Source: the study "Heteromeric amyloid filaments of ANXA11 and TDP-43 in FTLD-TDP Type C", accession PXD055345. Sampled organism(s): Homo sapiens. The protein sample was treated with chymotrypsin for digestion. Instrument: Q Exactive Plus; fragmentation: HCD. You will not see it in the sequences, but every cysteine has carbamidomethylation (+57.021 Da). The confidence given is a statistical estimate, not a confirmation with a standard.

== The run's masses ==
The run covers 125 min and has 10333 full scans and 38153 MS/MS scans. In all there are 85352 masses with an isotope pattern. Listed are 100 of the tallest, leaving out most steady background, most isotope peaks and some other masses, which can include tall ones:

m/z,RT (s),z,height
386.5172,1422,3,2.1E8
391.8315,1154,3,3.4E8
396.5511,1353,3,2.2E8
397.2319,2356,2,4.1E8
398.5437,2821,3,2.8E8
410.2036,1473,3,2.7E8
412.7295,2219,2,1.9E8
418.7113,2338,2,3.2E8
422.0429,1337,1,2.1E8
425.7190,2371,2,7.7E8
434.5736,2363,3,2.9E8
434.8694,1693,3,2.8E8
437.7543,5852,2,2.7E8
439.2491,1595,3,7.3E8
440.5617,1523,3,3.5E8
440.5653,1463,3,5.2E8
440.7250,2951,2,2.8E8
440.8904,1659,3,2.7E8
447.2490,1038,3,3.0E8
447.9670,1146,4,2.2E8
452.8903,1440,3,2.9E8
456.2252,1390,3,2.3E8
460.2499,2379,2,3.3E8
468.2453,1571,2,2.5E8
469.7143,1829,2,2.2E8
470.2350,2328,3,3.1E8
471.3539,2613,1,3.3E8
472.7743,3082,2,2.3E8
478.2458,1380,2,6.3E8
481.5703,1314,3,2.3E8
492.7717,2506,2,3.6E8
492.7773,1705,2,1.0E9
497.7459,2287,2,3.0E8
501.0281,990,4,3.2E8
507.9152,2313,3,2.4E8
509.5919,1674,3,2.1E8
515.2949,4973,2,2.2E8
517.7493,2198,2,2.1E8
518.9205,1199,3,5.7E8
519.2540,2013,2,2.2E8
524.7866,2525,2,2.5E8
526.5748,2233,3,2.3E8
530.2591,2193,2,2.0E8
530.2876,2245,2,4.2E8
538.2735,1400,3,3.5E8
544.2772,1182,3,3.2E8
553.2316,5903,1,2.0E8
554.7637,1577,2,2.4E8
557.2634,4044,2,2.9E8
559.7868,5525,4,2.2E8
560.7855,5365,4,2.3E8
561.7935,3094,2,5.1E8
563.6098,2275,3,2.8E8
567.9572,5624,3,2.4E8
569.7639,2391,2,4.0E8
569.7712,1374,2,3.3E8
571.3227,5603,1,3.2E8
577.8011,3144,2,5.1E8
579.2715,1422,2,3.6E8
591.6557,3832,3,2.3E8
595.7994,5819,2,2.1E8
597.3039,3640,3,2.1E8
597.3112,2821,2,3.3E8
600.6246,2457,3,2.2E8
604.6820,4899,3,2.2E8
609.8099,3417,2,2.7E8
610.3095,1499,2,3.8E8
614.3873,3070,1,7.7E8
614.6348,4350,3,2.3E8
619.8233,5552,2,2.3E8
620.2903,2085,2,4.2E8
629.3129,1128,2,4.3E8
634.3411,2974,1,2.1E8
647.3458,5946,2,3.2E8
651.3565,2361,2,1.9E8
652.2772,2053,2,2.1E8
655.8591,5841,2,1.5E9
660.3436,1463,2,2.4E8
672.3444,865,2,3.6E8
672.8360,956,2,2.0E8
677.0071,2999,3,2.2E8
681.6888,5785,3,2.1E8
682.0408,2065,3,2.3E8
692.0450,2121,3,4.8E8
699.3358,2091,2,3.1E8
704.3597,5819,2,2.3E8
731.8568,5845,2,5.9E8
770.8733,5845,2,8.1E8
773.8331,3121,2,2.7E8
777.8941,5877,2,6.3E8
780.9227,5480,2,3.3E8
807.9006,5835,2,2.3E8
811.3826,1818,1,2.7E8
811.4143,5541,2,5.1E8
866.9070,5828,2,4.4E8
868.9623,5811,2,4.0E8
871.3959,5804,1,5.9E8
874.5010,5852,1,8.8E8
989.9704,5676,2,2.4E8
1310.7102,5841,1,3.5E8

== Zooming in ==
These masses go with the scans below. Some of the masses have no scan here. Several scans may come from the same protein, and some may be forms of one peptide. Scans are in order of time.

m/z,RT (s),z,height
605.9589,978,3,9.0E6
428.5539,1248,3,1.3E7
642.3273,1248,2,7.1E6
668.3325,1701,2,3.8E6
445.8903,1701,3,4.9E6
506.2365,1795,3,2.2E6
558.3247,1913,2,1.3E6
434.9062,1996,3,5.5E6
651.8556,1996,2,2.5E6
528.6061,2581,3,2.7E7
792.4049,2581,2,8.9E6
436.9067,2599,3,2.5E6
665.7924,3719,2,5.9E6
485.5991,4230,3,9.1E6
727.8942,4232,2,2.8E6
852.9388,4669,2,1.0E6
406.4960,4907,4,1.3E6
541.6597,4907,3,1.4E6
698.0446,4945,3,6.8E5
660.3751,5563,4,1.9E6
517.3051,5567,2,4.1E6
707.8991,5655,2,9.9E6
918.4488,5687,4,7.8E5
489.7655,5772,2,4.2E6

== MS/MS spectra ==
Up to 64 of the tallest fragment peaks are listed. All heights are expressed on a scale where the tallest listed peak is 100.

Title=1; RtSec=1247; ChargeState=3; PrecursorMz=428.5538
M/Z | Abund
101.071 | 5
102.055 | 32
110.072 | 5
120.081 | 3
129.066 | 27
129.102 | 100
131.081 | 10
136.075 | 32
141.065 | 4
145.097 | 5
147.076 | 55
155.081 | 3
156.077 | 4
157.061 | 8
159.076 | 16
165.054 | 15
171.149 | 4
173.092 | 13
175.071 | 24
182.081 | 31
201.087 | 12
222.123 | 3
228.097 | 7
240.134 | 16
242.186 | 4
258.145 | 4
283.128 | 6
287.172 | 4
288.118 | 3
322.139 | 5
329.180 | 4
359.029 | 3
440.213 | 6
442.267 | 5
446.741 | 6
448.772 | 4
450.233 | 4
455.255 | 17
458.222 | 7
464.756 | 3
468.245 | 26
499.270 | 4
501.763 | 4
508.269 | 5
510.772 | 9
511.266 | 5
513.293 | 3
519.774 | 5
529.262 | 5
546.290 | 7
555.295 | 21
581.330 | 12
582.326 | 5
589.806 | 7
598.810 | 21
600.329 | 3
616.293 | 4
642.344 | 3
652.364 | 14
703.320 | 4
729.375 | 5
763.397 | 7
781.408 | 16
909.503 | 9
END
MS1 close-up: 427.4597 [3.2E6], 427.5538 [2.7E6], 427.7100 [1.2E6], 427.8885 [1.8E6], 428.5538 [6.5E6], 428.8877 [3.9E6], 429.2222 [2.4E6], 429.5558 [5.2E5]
Candidates:
* SSAEKEAIKGTY, 0.99
Protein: Synaptojanin-1 (SYNJ1, O43426)
Assignments:
182.081  y1
283.128  y2
468.245  y4
581.330  y5
652.364  y6
781.408  y7
909.503  y8
455.255  y8++
519.774  y9++
555.295  y10++
598.810  y11++
175.071  b2
703.320  b7
322.139  y3-H2O
450.233  y4-H2O
763.397  y7-H2O
446.741  y8-NH3++
510.772  y9-H2O++
511.266  y9-NH3++
546.290  y10-H2O++
589.806  y11-H2O++
157.061  b2-H2O
228.097  b3-H2O
147.076  a2
131.081  internal SA-CO
141.065  internal SA-H2O
159.076  internal SA
173.092  internal AE-CO
201.087  internal AE
240.134  internal EK-H2O
242.186  internal IK
258.145  internal EK
287.172  internal KGT
288.118  internal SAE
329.180  internal AEK
442.267  internal KEAI
458.222  internal AEKE
102.055  immonium E
136.075  immonium Y

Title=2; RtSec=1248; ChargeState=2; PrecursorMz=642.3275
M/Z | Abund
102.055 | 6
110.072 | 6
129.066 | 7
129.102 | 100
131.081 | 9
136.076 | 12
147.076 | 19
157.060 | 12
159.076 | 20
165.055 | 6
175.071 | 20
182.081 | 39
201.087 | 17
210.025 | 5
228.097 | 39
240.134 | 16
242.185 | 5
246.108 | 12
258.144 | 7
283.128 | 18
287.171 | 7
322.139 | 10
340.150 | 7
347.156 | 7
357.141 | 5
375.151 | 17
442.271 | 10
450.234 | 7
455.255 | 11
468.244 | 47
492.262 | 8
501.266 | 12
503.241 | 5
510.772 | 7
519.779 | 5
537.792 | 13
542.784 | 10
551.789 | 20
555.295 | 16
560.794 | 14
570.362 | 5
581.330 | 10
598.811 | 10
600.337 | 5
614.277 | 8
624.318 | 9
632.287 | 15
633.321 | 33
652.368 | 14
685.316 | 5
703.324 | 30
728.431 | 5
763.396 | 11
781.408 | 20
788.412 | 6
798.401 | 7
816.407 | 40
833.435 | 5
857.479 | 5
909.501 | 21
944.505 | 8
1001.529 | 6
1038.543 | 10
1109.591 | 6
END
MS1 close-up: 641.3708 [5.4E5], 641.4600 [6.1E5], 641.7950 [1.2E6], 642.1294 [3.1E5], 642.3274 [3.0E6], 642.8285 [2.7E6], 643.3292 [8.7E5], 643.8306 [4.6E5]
Same neutral mass as scan 1, in a different charge state and at about the same time. Shared peaks include scan 1's y5, y6, y7, y8, y8++, y9++, y10++ and y11++.
Candidates:
* SSAEKEAIKGTY, 0.99
Protein: Synaptojanin-1 (SYNJ1, O43426)
Assignments:
182.081  y1
283.128  y2
340.150  y3
468.244  y4
581.330  y5
652.368  y6
781.408  y7
909.501  y8
455.255  y8++
1038.543  y9
519.779  y9++
1109.591  y10
555.295  y10++
598.811  y11++
175.071  b2
246.108  b3
375.151  b4
503.241  b5
632.287  b6
703.324  b7
816.407  b8
944.505  b9
1001.529  b10
501.266  b10++
551.789  b11++
322.139  y3-H2O
450.234  y4-H2O
763.396  y7-H2O
510.772  y9-H2O++
157.060  b2-H2O
228.097  b3-H2O
357.141  b4-H2O
614.277  b6-H2O
685.316  b7-H2O
798.401  b8-H2O
492.262  b10-H2O++
542.784  b11-H2O++
147.076  a2
347.156  a4
788.412  a8
633.321  precursor-H2O++
131.081  internal SA-CO
159.076  internal SA
201.087  internal AE
240.134  internal EK-H2O
242.185  internal IK
258.144  internal EK
287.171  internal KGT
102.055  immonium E
136.076  immonium Y

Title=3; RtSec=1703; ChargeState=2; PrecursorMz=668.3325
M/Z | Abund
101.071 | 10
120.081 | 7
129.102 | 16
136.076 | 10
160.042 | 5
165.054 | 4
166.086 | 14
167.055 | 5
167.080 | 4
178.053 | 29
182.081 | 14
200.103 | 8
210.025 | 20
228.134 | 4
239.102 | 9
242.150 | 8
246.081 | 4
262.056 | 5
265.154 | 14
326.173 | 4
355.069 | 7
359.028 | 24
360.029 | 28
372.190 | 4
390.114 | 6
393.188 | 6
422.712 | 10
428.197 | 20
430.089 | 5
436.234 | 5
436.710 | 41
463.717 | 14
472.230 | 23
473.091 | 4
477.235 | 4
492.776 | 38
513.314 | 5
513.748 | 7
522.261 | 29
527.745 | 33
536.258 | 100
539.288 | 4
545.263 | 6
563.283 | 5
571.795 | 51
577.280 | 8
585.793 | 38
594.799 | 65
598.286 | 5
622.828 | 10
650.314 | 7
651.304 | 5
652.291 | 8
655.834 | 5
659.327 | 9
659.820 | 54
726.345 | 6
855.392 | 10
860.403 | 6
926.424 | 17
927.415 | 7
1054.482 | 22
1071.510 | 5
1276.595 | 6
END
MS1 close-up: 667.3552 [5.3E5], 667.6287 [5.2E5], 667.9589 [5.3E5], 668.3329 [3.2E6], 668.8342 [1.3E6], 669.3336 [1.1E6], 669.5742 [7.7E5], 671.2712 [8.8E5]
Candidates:
* RRAACQEAQVF, 0.95
Protein: Acylglycerol kinase, mitochondrial (AGK, Q53H12)
Assignments:
166.086  y1
265.154  y2
372.190  b6++
436.710  b7++
472.230  b8++
1071.510  b9
536.258  b9++
585.793  b10++
598.286  b5-NH3
726.345  b6-NH3
855.392  b7-NH3
428.197  b7-NH3++
926.424  b8-NH3
463.717  b8-NH3++
1054.482  b9-NH3
527.745  b9-NH3++
577.280  b10-NH3++
659.327  precursor-H2O++
659.820  precursor-NH3++
200.103  internal AQ
228.134  internal QV
101.071  immonium Q
120.081  immonium F

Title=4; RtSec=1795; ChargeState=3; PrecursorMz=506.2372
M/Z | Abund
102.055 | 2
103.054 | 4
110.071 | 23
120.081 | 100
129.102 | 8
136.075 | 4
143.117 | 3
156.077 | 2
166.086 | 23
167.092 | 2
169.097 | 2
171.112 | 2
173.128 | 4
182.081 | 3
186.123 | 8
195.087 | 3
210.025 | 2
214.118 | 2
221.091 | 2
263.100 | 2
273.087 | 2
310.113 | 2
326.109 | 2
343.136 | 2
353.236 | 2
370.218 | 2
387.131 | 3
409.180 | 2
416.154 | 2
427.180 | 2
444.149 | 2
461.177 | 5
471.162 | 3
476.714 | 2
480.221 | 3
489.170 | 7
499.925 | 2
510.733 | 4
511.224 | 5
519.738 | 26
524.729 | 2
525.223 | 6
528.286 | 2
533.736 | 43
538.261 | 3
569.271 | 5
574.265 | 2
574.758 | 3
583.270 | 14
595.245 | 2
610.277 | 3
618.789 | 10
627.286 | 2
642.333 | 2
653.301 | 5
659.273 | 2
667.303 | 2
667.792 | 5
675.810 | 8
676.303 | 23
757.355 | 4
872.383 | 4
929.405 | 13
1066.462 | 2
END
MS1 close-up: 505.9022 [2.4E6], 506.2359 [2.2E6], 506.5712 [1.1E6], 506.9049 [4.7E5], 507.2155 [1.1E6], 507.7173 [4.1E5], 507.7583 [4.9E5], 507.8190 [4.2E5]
Candidates:
* NVRGTNDDGHVANF with an M+1 precursor, 0.99
Protein: Synaptojanin-1 (SYNJ1, O43426)
Assignments:
166.086  y1
214.118  b2
370.218  b3
528.286  b5
642.333  b6
757.355  b7
872.383  b8
929.405  b9
1066.462  b10
533.736  b10++
583.270  b11++
618.789  b12++
675.810  b13++
263.100  y2-NH3
627.286  y6-NH3
524.729  b10-H2O++
525.223  b10-NH3++
574.265  b11-H2O++
574.758  b11-NH3++
610.277  b12-NH3++
667.303  b13-NH3++
186.123  a2
143.117  internal VA-CO
167.092  internal GH-CO
171.112  internal VA
195.087  internal GH
310.113  internal DGH
409.180  internal DGHV
110.071  immonium H
120.081  immonium F

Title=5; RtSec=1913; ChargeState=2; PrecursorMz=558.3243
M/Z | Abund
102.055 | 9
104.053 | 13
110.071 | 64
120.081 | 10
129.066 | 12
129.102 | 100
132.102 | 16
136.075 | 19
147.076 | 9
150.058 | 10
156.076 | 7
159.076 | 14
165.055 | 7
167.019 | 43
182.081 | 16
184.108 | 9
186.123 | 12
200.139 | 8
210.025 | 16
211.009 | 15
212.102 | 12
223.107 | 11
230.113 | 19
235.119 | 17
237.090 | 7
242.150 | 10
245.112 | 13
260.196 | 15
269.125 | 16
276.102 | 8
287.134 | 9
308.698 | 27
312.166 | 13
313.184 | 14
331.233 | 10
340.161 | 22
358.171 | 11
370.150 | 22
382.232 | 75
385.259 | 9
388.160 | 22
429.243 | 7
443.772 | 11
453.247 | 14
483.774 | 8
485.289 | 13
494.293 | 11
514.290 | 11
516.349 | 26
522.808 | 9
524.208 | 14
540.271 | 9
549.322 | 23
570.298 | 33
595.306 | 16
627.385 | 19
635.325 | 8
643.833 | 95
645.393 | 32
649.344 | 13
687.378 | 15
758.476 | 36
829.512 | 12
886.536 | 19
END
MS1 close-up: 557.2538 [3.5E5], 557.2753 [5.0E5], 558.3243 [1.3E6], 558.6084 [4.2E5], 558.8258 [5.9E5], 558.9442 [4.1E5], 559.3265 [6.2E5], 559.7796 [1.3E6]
Candidates:
* AGTGALEGKAKL, 0.99
Protein: Synaptojanin-1 (SYNJ1, O43426)
Assignments:
132.102  y1
260.196  y2
331.233  y3
516.349  y5
645.393  y6
758.476  y7
829.512  y8
886.536  y9
443.772  y9++
494.293  y10++
522.808  y11++
129.066  b2
230.113  b3
287.134  b4
358.171  b5
627.385  y6-H2O
485.289  y10-H2O++
514.290  y11-NH3++
212.102  b3-H2O
269.125  b4-H2O
340.161  b5-H2O
453.247  b6-H2O
483.774  b11-H2O++
549.322  precursor-H2O++
242.150  internal GAL
102.055  immonium E

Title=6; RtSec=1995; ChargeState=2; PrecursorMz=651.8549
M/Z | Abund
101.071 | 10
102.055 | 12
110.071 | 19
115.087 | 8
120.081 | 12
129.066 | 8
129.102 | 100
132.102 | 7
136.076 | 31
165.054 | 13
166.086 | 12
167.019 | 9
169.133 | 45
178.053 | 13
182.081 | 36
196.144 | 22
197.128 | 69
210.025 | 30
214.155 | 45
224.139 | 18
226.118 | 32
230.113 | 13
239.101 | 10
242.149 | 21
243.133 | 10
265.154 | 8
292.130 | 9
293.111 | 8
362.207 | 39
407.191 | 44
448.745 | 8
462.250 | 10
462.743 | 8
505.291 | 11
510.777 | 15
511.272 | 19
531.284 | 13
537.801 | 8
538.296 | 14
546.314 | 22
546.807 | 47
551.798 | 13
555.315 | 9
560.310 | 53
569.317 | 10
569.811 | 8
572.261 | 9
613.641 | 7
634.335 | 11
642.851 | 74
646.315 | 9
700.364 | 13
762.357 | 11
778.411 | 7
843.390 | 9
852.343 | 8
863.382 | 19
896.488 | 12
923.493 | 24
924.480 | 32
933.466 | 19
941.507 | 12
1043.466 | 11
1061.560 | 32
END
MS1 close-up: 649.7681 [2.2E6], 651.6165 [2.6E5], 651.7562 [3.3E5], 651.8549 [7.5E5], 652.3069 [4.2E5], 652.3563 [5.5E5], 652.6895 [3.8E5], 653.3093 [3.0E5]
Candidates:
* QIKGEKEQPVF, 0.99
Protein: Acylglycerol kinase, mitochondrial (AGK, Q53H12)
Assignments:
166.086  y1
265.154  y2
362.207  y3
933.466  y8
1061.560  y9
531.284  y9++
242.149  b2
941.507  b8
569.317  b10++
224.139  b2-H2O
538.296  b5-H2O
923.493  b8-H2O
924.480  b8-NH3
462.250  b8-H2O++
462.743  b8-NH3++
510.777  b9-H2O++
511.272  b9-NH3++
560.310  b10-H2O++
101.071  a1
214.155  a2
642.851  precursor-H2O++
102.055  immonium E
120.081  immonium F

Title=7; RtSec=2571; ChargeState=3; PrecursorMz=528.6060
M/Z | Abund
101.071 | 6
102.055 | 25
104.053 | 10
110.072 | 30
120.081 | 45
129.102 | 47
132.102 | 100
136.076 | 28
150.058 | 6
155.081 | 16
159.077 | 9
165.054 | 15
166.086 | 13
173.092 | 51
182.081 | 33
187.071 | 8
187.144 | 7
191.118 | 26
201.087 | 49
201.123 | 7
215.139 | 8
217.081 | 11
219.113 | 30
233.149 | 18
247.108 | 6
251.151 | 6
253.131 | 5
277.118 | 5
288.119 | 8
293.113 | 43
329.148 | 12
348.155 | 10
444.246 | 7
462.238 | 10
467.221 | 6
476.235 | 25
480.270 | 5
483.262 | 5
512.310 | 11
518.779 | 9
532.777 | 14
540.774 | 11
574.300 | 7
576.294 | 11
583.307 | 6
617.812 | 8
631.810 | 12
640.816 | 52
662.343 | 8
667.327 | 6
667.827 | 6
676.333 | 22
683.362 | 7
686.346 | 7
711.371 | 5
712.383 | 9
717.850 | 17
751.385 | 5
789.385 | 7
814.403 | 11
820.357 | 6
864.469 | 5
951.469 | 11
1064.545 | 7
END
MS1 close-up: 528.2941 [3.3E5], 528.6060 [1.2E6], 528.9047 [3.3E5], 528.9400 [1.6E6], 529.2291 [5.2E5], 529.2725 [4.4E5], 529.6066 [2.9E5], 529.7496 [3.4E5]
Candidates:
* AESGNKVQHITDATL, 0.99
Protein: Acylglycerol kinase, mitochondrial (AGK, Q53H12)
Assignments:
132.102  y1
233.149  y2
201.087  b2
288.119  b3
686.346  b7
814.403  b8
951.469  b9
476.235  b9++
1064.545  b10
532.777  b10++
583.307  b11++
640.816  b12++
676.333  b13++
215.139  y2-H2O
683.362  y13-H2O++
574.300  b11-H2O++
631.810  b12-H2O++
667.327  b13-H2O++
717.850  b14-H2O++
173.092  a2
159.077  internal DA-CO
187.071  internal DA
217.081  internal ES
251.151  internal HI
467.221  internal HITD
101.071  immonium Q
102.055  immonium E
110.072  immonium H
667.827  b13-H2O++ isotope

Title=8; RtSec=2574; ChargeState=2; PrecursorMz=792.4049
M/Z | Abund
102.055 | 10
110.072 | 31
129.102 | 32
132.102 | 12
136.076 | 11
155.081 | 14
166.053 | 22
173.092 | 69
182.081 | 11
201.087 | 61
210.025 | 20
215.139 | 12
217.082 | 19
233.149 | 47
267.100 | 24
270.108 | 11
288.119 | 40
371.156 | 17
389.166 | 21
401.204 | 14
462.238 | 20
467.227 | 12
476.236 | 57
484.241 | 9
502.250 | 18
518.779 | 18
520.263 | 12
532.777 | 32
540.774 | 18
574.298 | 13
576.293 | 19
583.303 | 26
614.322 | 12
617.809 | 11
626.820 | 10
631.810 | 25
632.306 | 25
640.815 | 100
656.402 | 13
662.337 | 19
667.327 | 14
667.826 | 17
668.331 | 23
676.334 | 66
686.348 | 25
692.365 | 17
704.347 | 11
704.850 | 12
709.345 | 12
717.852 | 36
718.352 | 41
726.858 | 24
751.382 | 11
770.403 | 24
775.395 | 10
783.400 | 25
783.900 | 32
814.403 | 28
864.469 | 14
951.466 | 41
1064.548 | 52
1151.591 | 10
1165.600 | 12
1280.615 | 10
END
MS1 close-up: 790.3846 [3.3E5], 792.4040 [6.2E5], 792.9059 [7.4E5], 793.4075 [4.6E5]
The same neutral mass as scan 7, at another charge and at about the same time. Shared peaks include that scan's b9++, b10, b10++, b11++, b12++, b13++, y1 and y2.
Candidates:
* AESGNKVQHITDATL, 0.99
Protein: Acylglycerol kinase, mitochondrial (AGK, Q53H12)
Assignments:
132.102  y1
233.149  y2
520.263  y5
770.403  y7
692.365  y13++
201.087  b2
288.119  b3
686.348  b7
814.403  b8
951.466  b9
476.236  b9++
1064.548  b10
532.777  b10++
1165.600  b11
583.303  b11++
1280.615  b12
640.815  b12++
676.334  b13++
726.858  b14++
215.139  y2-H2O
401.204  y4-H2O
502.250  y5-H2O
270.108  b3-H2O
668.331  b7-H2O
467.227  b9-H2O++
574.298  b11-H2O++
631.810  b12-H2O++
632.306  b12-NH3++
667.327  b13-H2O++
667.826  b13-NH3++
717.852  b14-H2O++
173.092  a2
783.400  precursor-H2O++
217.082  internal ES
389.166  internal TDAT
102.055  immonium E
110.072  immonium H
718.352  b14-H2O++ isotope
783.900  precursor-H2O++ isotope

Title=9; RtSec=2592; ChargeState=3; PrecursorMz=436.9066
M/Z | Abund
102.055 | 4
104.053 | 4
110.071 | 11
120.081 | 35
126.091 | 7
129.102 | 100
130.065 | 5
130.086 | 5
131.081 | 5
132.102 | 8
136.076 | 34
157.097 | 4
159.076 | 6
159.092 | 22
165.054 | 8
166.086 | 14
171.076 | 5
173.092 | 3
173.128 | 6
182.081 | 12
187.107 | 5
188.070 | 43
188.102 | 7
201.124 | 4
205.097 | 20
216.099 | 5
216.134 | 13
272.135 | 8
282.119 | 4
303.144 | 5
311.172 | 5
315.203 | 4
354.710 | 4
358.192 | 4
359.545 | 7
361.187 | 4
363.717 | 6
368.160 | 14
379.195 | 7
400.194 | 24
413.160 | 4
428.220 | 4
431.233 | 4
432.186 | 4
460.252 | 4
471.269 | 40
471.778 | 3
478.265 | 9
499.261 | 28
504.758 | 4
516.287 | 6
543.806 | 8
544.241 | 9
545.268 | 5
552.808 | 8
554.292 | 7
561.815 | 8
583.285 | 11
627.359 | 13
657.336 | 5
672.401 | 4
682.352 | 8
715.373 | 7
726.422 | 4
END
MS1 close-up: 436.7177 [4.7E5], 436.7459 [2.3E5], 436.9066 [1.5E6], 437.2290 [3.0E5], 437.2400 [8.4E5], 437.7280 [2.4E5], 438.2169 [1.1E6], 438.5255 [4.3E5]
Candidates:
* RDAGVKVSKYW, 0.99
Protein: Acylglycerol kinase, mitochondrial (AGK, Q53H12)
Assignments:
205.097  y1
368.160  y2
583.285  y4
682.352  y5
272.135  b2
400.194  b4
499.261  b5
627.359  b6
726.422  b7
363.717  b7++
552.808  b10++
354.710  b7-H2O++
543.806  b10-H2O++
471.269  a5
431.233  precursor-NH3+++
315.203  internal KVS
361.187  internal SKY-H2O
379.195  internal SKY
478.265  internal VSKY
136.076  immonium Y
159.092  immonium W

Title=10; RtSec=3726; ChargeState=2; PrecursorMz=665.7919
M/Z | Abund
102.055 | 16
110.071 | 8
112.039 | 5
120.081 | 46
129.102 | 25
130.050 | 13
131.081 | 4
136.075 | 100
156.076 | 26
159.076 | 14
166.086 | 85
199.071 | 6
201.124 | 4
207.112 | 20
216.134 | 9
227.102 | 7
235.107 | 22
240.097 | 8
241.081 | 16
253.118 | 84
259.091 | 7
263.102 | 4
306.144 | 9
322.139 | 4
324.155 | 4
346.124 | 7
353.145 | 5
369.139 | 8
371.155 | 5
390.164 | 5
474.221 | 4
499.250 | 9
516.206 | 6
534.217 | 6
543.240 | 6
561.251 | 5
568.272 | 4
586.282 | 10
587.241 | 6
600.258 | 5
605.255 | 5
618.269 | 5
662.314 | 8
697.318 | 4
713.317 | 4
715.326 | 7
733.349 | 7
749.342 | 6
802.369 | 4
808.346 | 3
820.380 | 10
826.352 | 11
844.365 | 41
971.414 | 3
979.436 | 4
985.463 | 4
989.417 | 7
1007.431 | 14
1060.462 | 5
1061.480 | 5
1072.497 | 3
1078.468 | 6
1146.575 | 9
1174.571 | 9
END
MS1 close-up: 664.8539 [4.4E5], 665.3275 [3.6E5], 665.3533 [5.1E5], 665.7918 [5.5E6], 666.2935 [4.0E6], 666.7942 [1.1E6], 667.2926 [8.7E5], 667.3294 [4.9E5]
Candidates:
* [Acetyl]-SESKSGPEYASF, 0.99
Protein: V-type proton ATPase 16 kDa proteolipid subunit c (ATP6V0C, P27449)
Assignments:
166.086  y1
253.118  y2
324.155  y3
713.317  y6
985.463  y9
1072.497  y10
130.050  b1
259.091  b2
346.124  b3
474.221  b4
561.251  b5
618.269  b6
715.326  b7
844.365  b8
1007.431  b9
1078.468  b10
235.107  y2-H2O
306.144  y3-H2O
241.081  b2-H2O
543.240  b5-H2O
600.258  b6-H2O
697.318  b7-H2O
826.352  b8-H2O
989.417  b9-H2O
1060.462  b10-H2O
102.055  a1
979.436  a9
131.081  internal AS-CO
159.076  internal AS
216.134  internal SK
227.102  internal PE
322.139  internal YAS
371.155  internal SGPE
390.164  internal PEY
120.081  immonium F
136.075  immonium Y

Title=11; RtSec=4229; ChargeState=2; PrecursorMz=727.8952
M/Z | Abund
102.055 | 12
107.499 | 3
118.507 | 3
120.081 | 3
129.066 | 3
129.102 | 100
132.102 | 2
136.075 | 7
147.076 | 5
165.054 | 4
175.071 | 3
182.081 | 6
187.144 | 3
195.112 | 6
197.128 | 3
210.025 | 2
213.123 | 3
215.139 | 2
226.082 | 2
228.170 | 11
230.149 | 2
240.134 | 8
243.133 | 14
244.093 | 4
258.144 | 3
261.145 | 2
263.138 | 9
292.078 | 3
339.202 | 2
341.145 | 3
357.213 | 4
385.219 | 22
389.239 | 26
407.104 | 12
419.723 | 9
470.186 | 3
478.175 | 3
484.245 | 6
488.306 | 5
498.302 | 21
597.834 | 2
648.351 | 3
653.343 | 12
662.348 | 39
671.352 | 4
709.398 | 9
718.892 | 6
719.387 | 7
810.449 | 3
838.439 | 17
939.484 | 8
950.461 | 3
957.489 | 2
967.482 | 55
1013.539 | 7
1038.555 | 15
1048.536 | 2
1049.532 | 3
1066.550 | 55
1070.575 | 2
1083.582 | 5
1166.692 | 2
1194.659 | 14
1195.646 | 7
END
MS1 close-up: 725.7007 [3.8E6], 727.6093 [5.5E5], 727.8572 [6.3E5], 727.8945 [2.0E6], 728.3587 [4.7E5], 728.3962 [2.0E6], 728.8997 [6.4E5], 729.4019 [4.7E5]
Candidates:
* RIDLPNEEVKEL, 0.99
Protein: Synaptojanin-1 (SYNJ1, O43426)
Assignments:
132.102  y1
261.145  y2
389.239  y3
488.306  y4
957.489  y8
1070.575  y9
385.219  b3
498.302  b4
709.398  b6
838.439  b7
419.723  b7++
967.482  b8
484.245  b8++
1066.550  b9
662.348  b11++
243.133  y2-H2O
939.484  y8-H2O
950.461  b8-NH3
1048.536  b9-H2O
1049.532  b9-NH3
653.343  b11-H2O++
810.449  a7
1038.555  a9
718.892  precursor-H2O++
719.387  precursor-NH3++
226.082  internal NE-H2O
228.170  internal VK
230.149  internal KE-CO
240.134  internal KE-H2O
244.093  internal NE
258.144  internal KE
339.202  internal EVK-H2O
341.145  internal PNE
357.213  internal EVK
470.186  internal PNEE
102.055  immonium E

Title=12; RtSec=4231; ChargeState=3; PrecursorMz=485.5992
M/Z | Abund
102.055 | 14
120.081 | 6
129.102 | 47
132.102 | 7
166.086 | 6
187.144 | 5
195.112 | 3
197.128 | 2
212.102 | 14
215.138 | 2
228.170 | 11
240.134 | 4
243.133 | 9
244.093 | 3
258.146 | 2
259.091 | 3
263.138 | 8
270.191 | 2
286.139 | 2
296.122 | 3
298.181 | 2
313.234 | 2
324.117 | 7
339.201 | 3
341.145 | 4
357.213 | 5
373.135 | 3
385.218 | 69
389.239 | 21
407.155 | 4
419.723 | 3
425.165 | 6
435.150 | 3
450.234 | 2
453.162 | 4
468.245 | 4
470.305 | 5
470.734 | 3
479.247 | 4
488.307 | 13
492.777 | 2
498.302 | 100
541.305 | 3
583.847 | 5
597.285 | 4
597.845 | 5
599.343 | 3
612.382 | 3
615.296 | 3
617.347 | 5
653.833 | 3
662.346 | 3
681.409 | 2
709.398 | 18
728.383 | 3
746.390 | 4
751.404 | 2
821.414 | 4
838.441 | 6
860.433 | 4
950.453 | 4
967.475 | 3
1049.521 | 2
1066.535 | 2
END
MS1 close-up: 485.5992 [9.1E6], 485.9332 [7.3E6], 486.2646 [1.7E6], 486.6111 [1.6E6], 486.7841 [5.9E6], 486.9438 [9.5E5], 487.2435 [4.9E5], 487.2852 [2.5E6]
Same neutral mass as scan 11, in a different charge state and at about the same time. Shared peaks include that scan's b6, b7, b7++, b8, b11++, y1, y3 and y4.
Candidates:
* RIDLPNEEVKEL, 0.99
Protein: Synaptojanin-1 (SYNJ1, O43426)
Assignments:
132.102  y1
389.239  y3
488.307  y4
617.347  y5
746.390  y6
860.433  y7
479.247  y8++
270.191  b2
385.218  b3
498.302  b4
298.181  b5++
709.398  b6
838.441  b7
419.723  b7++
967.475  b8
662.346  b11++
243.133  y2-H2O
599.343  y5-H2O
728.383  y6-H2O
470.734  y8-NH3++
821.414  b7-NH3
950.453  b8-NH3
1049.521  b9-NH3
653.833  b11-NH3++
470.305  a4
212.102  internal PN
228.170  internal VK
240.134  internal KE-H2O
244.093  internal NE
258.146  internal KE
259.091  internal EE
339.201  internal EVK-H2O
341.145  internal PNE
357.213  internal EVK
373.135  internal NEE
102.055  immonium E

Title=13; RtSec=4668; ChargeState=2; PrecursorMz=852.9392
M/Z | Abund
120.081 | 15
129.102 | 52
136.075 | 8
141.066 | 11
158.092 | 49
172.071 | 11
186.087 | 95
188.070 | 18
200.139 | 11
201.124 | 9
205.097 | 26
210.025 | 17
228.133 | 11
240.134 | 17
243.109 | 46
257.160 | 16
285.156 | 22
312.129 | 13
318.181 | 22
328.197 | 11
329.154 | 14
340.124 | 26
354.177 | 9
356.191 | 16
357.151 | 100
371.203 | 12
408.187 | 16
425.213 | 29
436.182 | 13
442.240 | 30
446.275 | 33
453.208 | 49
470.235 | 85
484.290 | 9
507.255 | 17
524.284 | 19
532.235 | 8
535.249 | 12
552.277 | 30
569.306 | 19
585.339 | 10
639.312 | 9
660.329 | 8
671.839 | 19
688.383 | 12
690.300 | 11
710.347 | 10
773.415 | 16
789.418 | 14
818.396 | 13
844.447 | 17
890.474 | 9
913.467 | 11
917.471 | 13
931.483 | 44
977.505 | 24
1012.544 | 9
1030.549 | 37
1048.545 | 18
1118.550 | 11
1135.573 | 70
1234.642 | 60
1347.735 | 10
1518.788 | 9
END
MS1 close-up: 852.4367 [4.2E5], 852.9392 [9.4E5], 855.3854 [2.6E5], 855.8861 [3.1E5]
Candidates:
* NAGNIVSASTTNQKLW with an M+1 precursor, 0.99
Protein: Synaptojanin-1 (SYNJ1, O43426)
Assignments:
205.097  y1
318.181  y2
446.275  y3
688.383  y5
789.418  y6
890.474  y7
977.505  y8
1048.545  y9
1135.573  y10
1234.642  y11
1347.735  y12
1518.788  y14
186.087  b2
243.109  b3
357.151  b4
470.235  b5
569.306  b6
1118.550  y10-NH3
340.124  b4-NH3
453.208  b5-NH3
552.277  b6-NH3
639.312  b7-NH3
710.347  b8-NH3
158.092  a2
329.154  a4
442.240  a5
172.071  internal GN
200.139  internal NI-CO
228.133  internal NI
257.160  internal QK
285.156  internal GNI
356.191  internal AGNI
371.203  internal NQK
484.290  internal NQKL

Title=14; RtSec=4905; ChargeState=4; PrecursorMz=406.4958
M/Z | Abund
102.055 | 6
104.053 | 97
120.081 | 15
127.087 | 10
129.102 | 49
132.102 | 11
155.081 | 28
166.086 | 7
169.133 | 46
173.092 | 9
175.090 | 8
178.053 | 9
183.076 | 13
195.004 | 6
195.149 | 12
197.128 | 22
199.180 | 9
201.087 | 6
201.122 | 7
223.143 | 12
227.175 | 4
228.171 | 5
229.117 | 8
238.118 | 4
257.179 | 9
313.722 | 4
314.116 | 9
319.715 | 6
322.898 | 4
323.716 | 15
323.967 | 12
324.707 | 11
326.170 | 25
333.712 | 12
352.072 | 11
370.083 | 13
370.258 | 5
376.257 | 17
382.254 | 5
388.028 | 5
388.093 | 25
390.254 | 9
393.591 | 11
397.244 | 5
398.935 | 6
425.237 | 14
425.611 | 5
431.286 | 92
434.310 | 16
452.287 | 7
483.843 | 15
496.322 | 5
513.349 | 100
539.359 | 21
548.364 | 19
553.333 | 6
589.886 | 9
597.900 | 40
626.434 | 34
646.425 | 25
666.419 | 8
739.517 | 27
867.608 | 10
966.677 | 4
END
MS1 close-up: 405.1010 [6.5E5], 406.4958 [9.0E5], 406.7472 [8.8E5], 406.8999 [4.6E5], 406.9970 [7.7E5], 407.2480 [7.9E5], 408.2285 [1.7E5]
Candidates:
* EAMPVEVKLLPRKL, 0.99
Protein: Acylglycerol kinase, mitochondrial (AGK, Q53H12)
Assignments:
132.102  y1
513.349  y4
257.179  y4++
626.434  y5
313.722  y5++
739.517  y6
370.258  y6++
867.608  y7
434.310  y7++
966.677  y8
483.843  y8++
322.898  y8+++
548.364  y9++
597.900  y10++
398.935  y10+++
646.425  y11++
431.286  y11+++
323.716  y11++++
201.087  b2
496.322  y4-NH3
539.359  y9-H2O++
183.076  b2-H2O
314.116  b3-H2O
102.055  a1
173.092  a2
169.133  internal PV-CO
197.128  internal PV
199.180  internal LL-CO
201.122  internal VE-CO
227.175  internal LL
228.171  internal VK
229.117  internal VE
326.170  internal PVE
382.254  internal PRK
425.237  internal PVEV
553.333  internal PVEVK
666.419  internal PVEVKL
104.053  immonium M
323.967  y11++++ isotope

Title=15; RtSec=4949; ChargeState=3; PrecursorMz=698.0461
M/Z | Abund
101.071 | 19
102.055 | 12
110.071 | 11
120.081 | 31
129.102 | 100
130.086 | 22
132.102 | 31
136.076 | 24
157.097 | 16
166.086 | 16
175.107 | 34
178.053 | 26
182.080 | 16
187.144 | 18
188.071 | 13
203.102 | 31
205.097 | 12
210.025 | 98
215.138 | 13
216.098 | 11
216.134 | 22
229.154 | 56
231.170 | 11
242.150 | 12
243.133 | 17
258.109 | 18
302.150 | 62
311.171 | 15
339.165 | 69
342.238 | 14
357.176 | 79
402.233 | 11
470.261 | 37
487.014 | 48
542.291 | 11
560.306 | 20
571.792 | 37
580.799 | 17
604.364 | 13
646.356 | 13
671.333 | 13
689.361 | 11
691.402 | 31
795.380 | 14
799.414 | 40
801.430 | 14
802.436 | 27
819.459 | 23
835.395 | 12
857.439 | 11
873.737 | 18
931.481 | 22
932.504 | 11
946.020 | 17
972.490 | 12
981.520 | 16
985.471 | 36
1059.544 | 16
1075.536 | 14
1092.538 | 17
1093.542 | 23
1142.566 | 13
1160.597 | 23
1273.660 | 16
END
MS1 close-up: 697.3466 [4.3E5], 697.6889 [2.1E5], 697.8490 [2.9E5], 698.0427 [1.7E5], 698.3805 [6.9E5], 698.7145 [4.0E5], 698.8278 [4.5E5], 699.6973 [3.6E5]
Candidates:
* TTGSLRVSEQTLQSASSKVL, 0.99
Protein: Synaptojanin-1 (SYNJ1, O43426)
Assignments:
132.102  y1
231.170  y2
604.364  y6
691.402  y7
819.459  y8
689.361  y13++
203.102  b2
802.436  b8
931.481  b9
1059.544  b10
1160.597  b11
580.799  b11++
1273.660  b12
342.238  y3-NH3
215.138  y4-NH3++
1142.566  b11-H2O
571.792  b11-H2O++
972.490  b19-NH3++
175.107  a2
402.233  internal SSKV
101.071  immonium Q
102.055  immonium E

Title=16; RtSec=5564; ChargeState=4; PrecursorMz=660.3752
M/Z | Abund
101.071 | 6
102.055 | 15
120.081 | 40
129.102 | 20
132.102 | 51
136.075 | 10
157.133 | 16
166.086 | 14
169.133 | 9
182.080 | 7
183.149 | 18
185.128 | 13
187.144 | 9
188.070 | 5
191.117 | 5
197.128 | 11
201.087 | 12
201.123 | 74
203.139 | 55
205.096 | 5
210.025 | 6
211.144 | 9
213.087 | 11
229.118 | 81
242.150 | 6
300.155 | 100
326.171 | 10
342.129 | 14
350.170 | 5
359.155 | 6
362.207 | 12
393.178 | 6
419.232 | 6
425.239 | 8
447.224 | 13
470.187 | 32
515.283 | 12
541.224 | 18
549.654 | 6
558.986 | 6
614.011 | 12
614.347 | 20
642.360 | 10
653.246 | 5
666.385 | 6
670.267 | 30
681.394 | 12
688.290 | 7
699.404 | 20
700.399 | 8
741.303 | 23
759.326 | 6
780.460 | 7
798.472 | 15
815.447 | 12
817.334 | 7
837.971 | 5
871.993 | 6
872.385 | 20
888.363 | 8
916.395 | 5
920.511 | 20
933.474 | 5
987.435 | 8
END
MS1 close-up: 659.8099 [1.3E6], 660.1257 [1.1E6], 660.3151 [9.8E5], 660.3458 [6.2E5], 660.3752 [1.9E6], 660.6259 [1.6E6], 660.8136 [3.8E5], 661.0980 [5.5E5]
Candidates:
* AIVKGETVPLDVLQIKGEKEQPVF with an M+1 precursor, 0.90
Protein: Acylglycerol kinase, mitochondrial (AGK, Q53H12)
Assignments:
166.086  y1
362.207  y3
933.474  y8
815.447  y14++
871.993  y15++
920.511  y16++
614.011  y16+++
185.128  b2
699.404  b7
798.472  b8
681.394  b7-H2O
780.460  b8-H2O
157.133  a2
101.071  immonium Q
102.055  immonium E
120.081  immonium F
614.347  y16+++ isotope

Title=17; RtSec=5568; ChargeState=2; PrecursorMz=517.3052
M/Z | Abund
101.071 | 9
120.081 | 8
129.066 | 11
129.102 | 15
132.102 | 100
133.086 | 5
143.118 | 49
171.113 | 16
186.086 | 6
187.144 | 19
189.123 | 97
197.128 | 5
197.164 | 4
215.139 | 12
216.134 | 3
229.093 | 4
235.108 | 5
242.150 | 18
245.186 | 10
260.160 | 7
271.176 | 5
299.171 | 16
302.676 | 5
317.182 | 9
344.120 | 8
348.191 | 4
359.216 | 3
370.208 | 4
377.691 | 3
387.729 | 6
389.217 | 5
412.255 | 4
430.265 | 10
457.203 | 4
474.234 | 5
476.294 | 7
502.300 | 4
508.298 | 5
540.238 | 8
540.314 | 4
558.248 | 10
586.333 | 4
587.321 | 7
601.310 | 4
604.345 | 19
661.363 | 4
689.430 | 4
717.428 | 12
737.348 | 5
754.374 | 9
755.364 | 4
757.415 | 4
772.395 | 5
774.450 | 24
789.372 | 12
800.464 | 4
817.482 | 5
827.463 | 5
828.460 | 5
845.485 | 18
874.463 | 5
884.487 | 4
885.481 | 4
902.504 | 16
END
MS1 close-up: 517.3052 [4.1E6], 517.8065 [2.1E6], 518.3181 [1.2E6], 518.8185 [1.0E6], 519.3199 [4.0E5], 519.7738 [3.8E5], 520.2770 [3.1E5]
Candidates:
* KSFLQLGAGL, 0.99
Protein: V-type proton ATPase 16 kDa proteolipid subunit c (ATP6V0C, P27449)
Assignments:
132.102  y1
189.123  y2
260.160  y3
317.182  y4
430.265  y5
216.134  b2
604.345  b5
302.676  b5++
717.428  b6
359.216  b6++
774.450  b7
387.729  b7++
845.485  b8
902.504  b9
171.113  y2-H2O
242.150  y3-H2O
299.171  y4-H2O
586.333  b5-H2O
587.321  b5-NH3
828.460  b8-NH3
885.481  b9-NH3
689.430  a6
508.298  precursor-H2O++
129.066  internal GA
186.086  internal GAG
235.108  internal SF
348.191  internal SFL
370.208  internal QLGA
389.217  internal FLQ
412.255  internal LQLG
502.300  internal FLQL
101.071  immonium Q
120.081  immonium F

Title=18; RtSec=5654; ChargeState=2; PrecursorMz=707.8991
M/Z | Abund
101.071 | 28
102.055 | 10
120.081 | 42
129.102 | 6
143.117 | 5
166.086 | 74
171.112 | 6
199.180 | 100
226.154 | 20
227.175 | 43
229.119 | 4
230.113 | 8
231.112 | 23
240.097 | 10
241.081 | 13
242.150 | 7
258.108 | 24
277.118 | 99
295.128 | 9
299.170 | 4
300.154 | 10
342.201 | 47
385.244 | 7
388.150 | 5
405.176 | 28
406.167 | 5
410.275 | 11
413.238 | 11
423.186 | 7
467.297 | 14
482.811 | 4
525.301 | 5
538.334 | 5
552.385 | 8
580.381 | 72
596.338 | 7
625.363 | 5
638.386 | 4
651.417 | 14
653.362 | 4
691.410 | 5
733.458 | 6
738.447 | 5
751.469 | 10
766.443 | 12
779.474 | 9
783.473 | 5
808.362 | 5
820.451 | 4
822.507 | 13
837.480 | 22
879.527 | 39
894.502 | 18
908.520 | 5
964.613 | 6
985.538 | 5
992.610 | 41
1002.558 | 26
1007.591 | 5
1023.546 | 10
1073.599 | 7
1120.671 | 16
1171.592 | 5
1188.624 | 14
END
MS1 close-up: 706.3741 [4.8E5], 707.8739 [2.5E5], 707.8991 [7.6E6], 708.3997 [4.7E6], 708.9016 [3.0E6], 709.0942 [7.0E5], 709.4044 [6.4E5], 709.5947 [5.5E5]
Candidates:
* LLDAPKLAGIQEF, 0.99
Protein: Synaptojanin-1 (SYNJ1, O43426)
Assignments:
166.086  y1
295.128  y2
423.186  y3
1002.558  y9
1073.599  y10
1188.624  y11
227.175  b2
342.201  b3
413.238  b4
638.386  b6
751.469  b7
822.507  b8
879.527  b9
992.610  b10
1120.671  b11
625.363  b12++
277.118  y2-H2O
405.176  y3-H2O
985.538  y9-NH3
1171.592  y11-NH3
733.458  b7-H2O
199.180  a2
385.244  a4
964.613  a10
143.117  internal GI-CO
171.112  internal GI
226.154  internal PK
229.119  internal LD
230.113  internal QE-CO
240.097  internal QE-H2O
242.150  internal IQ
258.108  internal QE
299.170  internal GIQ
300.154  internal LDA
410.275  internal APKL
467.297  internal PKLAG
580.381  internal PKLAGI
101.071  immonium Q
102.055  immonium E
120.081  immonium F

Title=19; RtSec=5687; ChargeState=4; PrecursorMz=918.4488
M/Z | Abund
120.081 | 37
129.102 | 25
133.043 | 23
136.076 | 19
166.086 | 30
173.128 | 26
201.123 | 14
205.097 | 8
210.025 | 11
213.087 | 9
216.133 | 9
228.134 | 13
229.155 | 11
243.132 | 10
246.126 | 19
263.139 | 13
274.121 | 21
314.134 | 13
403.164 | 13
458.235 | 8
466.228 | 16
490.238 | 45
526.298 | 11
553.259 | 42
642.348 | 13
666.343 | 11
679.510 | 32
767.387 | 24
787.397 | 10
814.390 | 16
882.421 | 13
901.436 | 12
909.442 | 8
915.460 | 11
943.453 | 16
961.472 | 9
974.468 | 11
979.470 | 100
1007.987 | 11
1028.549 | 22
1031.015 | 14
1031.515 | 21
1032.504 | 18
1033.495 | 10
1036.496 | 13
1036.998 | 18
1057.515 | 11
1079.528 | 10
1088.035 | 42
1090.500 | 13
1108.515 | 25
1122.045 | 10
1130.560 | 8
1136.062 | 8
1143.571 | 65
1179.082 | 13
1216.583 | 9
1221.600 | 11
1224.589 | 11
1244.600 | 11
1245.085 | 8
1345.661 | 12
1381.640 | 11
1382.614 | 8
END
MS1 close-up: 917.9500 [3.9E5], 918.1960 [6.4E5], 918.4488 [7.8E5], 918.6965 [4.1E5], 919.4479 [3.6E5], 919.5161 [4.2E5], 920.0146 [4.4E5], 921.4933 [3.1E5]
Candidates:
* SITTRNNQLDPTSKEDFLNICIEPDTISKGDF with an M+2 precursor, 0.99
Protein: Acylglycerol kinase, mitochondrial (AGK, Q53H12)
Assignments:
166.086  y1
466.228  y4
553.259  y5
666.343  y6
767.387  y7
882.421  y8
979.470  y9
490.238  y9++
1108.515  y10
1221.600  y11
1381.640  y12
961.472  y25+++
201.123  b2
787.397  b7
915.460  b8
458.235  b8++
1028.549  b9
1143.571  b10
974.468  b17++
1031.015  b18++
1088.035  b19++
1224.589  b21++
1345.661  b23++
1090.500  y10-H2O
1079.528  b19-NH3++
1136.062  b20-NH3++
173.128  a2
213.087  internal DP
216.133  internal SK
228.134  internal LN
243.132  internal IE
246.126  internal IC-CO
274.121  internal IC
314.134  internal DPT
403.164  internal CIE
642.348  internal PDTISK
120.081  immonium F
133.043  immonium C(cam)
1031.515  b18++ isotope

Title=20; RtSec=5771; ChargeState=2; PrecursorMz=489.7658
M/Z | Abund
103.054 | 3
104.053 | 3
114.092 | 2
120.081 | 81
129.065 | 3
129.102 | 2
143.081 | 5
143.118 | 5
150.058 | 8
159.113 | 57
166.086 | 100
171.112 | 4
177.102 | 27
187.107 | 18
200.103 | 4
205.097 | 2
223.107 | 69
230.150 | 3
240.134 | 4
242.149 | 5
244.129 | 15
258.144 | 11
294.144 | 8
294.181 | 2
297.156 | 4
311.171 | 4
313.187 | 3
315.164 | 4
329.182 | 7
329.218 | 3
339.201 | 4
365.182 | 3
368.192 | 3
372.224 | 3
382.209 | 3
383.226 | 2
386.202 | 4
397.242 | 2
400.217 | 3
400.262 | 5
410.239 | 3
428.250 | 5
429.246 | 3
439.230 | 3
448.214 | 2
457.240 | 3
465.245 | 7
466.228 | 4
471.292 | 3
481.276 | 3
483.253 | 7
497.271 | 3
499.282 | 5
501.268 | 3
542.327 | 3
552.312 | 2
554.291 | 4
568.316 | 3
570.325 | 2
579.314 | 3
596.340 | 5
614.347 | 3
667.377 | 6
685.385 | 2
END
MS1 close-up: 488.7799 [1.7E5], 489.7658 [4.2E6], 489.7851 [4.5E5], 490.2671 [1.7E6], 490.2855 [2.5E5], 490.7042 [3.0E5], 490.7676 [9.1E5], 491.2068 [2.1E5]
Candidates:
* SVGLSGLAAGF, 0.99
Protein: V-type proton ATPase 16 kDa proteolipid subunit c (ATP6V0C, P27449)
Assignments:
166.086  y1
223.107  y2
294.144  y3
365.182  y4
187.107  b2
244.129  b3
501.268  b6
614.347  b7
685.385  b8
205.097  y2-H2O
339.201  b4-H2O
483.253  b6-H2O
596.340  b7-H2O
667.377  b8-H2O
159.113  a2
129.065  internal AG
143.081  internal AA
143.118  internal GL-CO
171.112  internal GL
200.103  internal AAG
240.134  internal GLS-H2O
242.149  internal GLA
258.144  internal GLS
313.187  internal GLAA
315.164  internal GLSG
329.182  internal SGLA
120.081  immonium F

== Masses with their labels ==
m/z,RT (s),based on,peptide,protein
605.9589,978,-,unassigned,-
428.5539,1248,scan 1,SSAEKEAIKGTY,SYNJ1
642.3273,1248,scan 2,SSAEKEAIKGTY,SYNJ1
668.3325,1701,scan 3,RRAACQEAQVF,AGK
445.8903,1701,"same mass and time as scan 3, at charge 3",RRAACQEAQVF,AGK
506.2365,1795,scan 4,NVRGTNDDGHVANF with an M+1 precursor,SYNJ1
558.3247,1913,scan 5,AGTGALEGKAKL,SYNJ1
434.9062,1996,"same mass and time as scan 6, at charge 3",QIKGEKEQPVF,AGK
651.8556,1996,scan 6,QIKGEKEQPVF,AGK
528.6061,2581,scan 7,AESGNKVQHITDATL,AGK
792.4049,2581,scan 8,AESGNKVQHITDATL,AGK
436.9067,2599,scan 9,RDAGVKVSKYW,AGK
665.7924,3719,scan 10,[Acetyl]-SESKSGPEYASF,ATP6V0C
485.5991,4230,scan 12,RIDLPNEEVKEL,SYNJ1
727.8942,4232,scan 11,RIDLPNEEVKEL,SYNJ1
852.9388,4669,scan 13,NAGNIVSASTTNQKLW with an M+1 precursor,SYNJ1
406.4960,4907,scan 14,EAMPVEVKLLPRKL,AGK
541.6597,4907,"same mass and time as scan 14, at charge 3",EAMPVEVKLLPRKL,AGK
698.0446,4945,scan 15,TTGSLRVSEQTLQSASSKVL,SYNJ1
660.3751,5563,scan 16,AIVKGETVPLDVLQIKGEKEQPVF with an M+1 precursor,AGK
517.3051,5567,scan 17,KSFLQLGAGL,ATP6V0C
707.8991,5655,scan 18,LLDAPKLAGIQEF,SYNJ1
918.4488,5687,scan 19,SITTRNNQLDPTSKEDFLNICIEPDTISKGDF with an M+2 precursor,AGK
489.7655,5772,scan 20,SVGLSGLAAGF,ATP6V0C

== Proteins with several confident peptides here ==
- Scans 1, 2, 4, 5, 11, 12, 13, 15 and 18: 7 peptides of Synaptojanin-1 (SYNJ1, O43426). These scans cover residues 42-53, 217-230, 441-452, 498-517, 562-574, 596-611 and 734-745 of its 1573 residues.
- Scans 3, 6, 7, 8, 9, 14, 16 and 19: 7 peptides of Acylglycerol kinase, mitochondrial (AGK, Q53H12). These scans cover residues 39-49, 166-204, 215-225, 314-345 and 391-404 of its 422 residues.
- Scans 10, 17 and 20: 3 peptides of V-type proton ATPase 16 kDa proteolipid subunit c (ATP6V0C, P27449). These scans cover residues 2-13 and 88-108 of its 155 residues.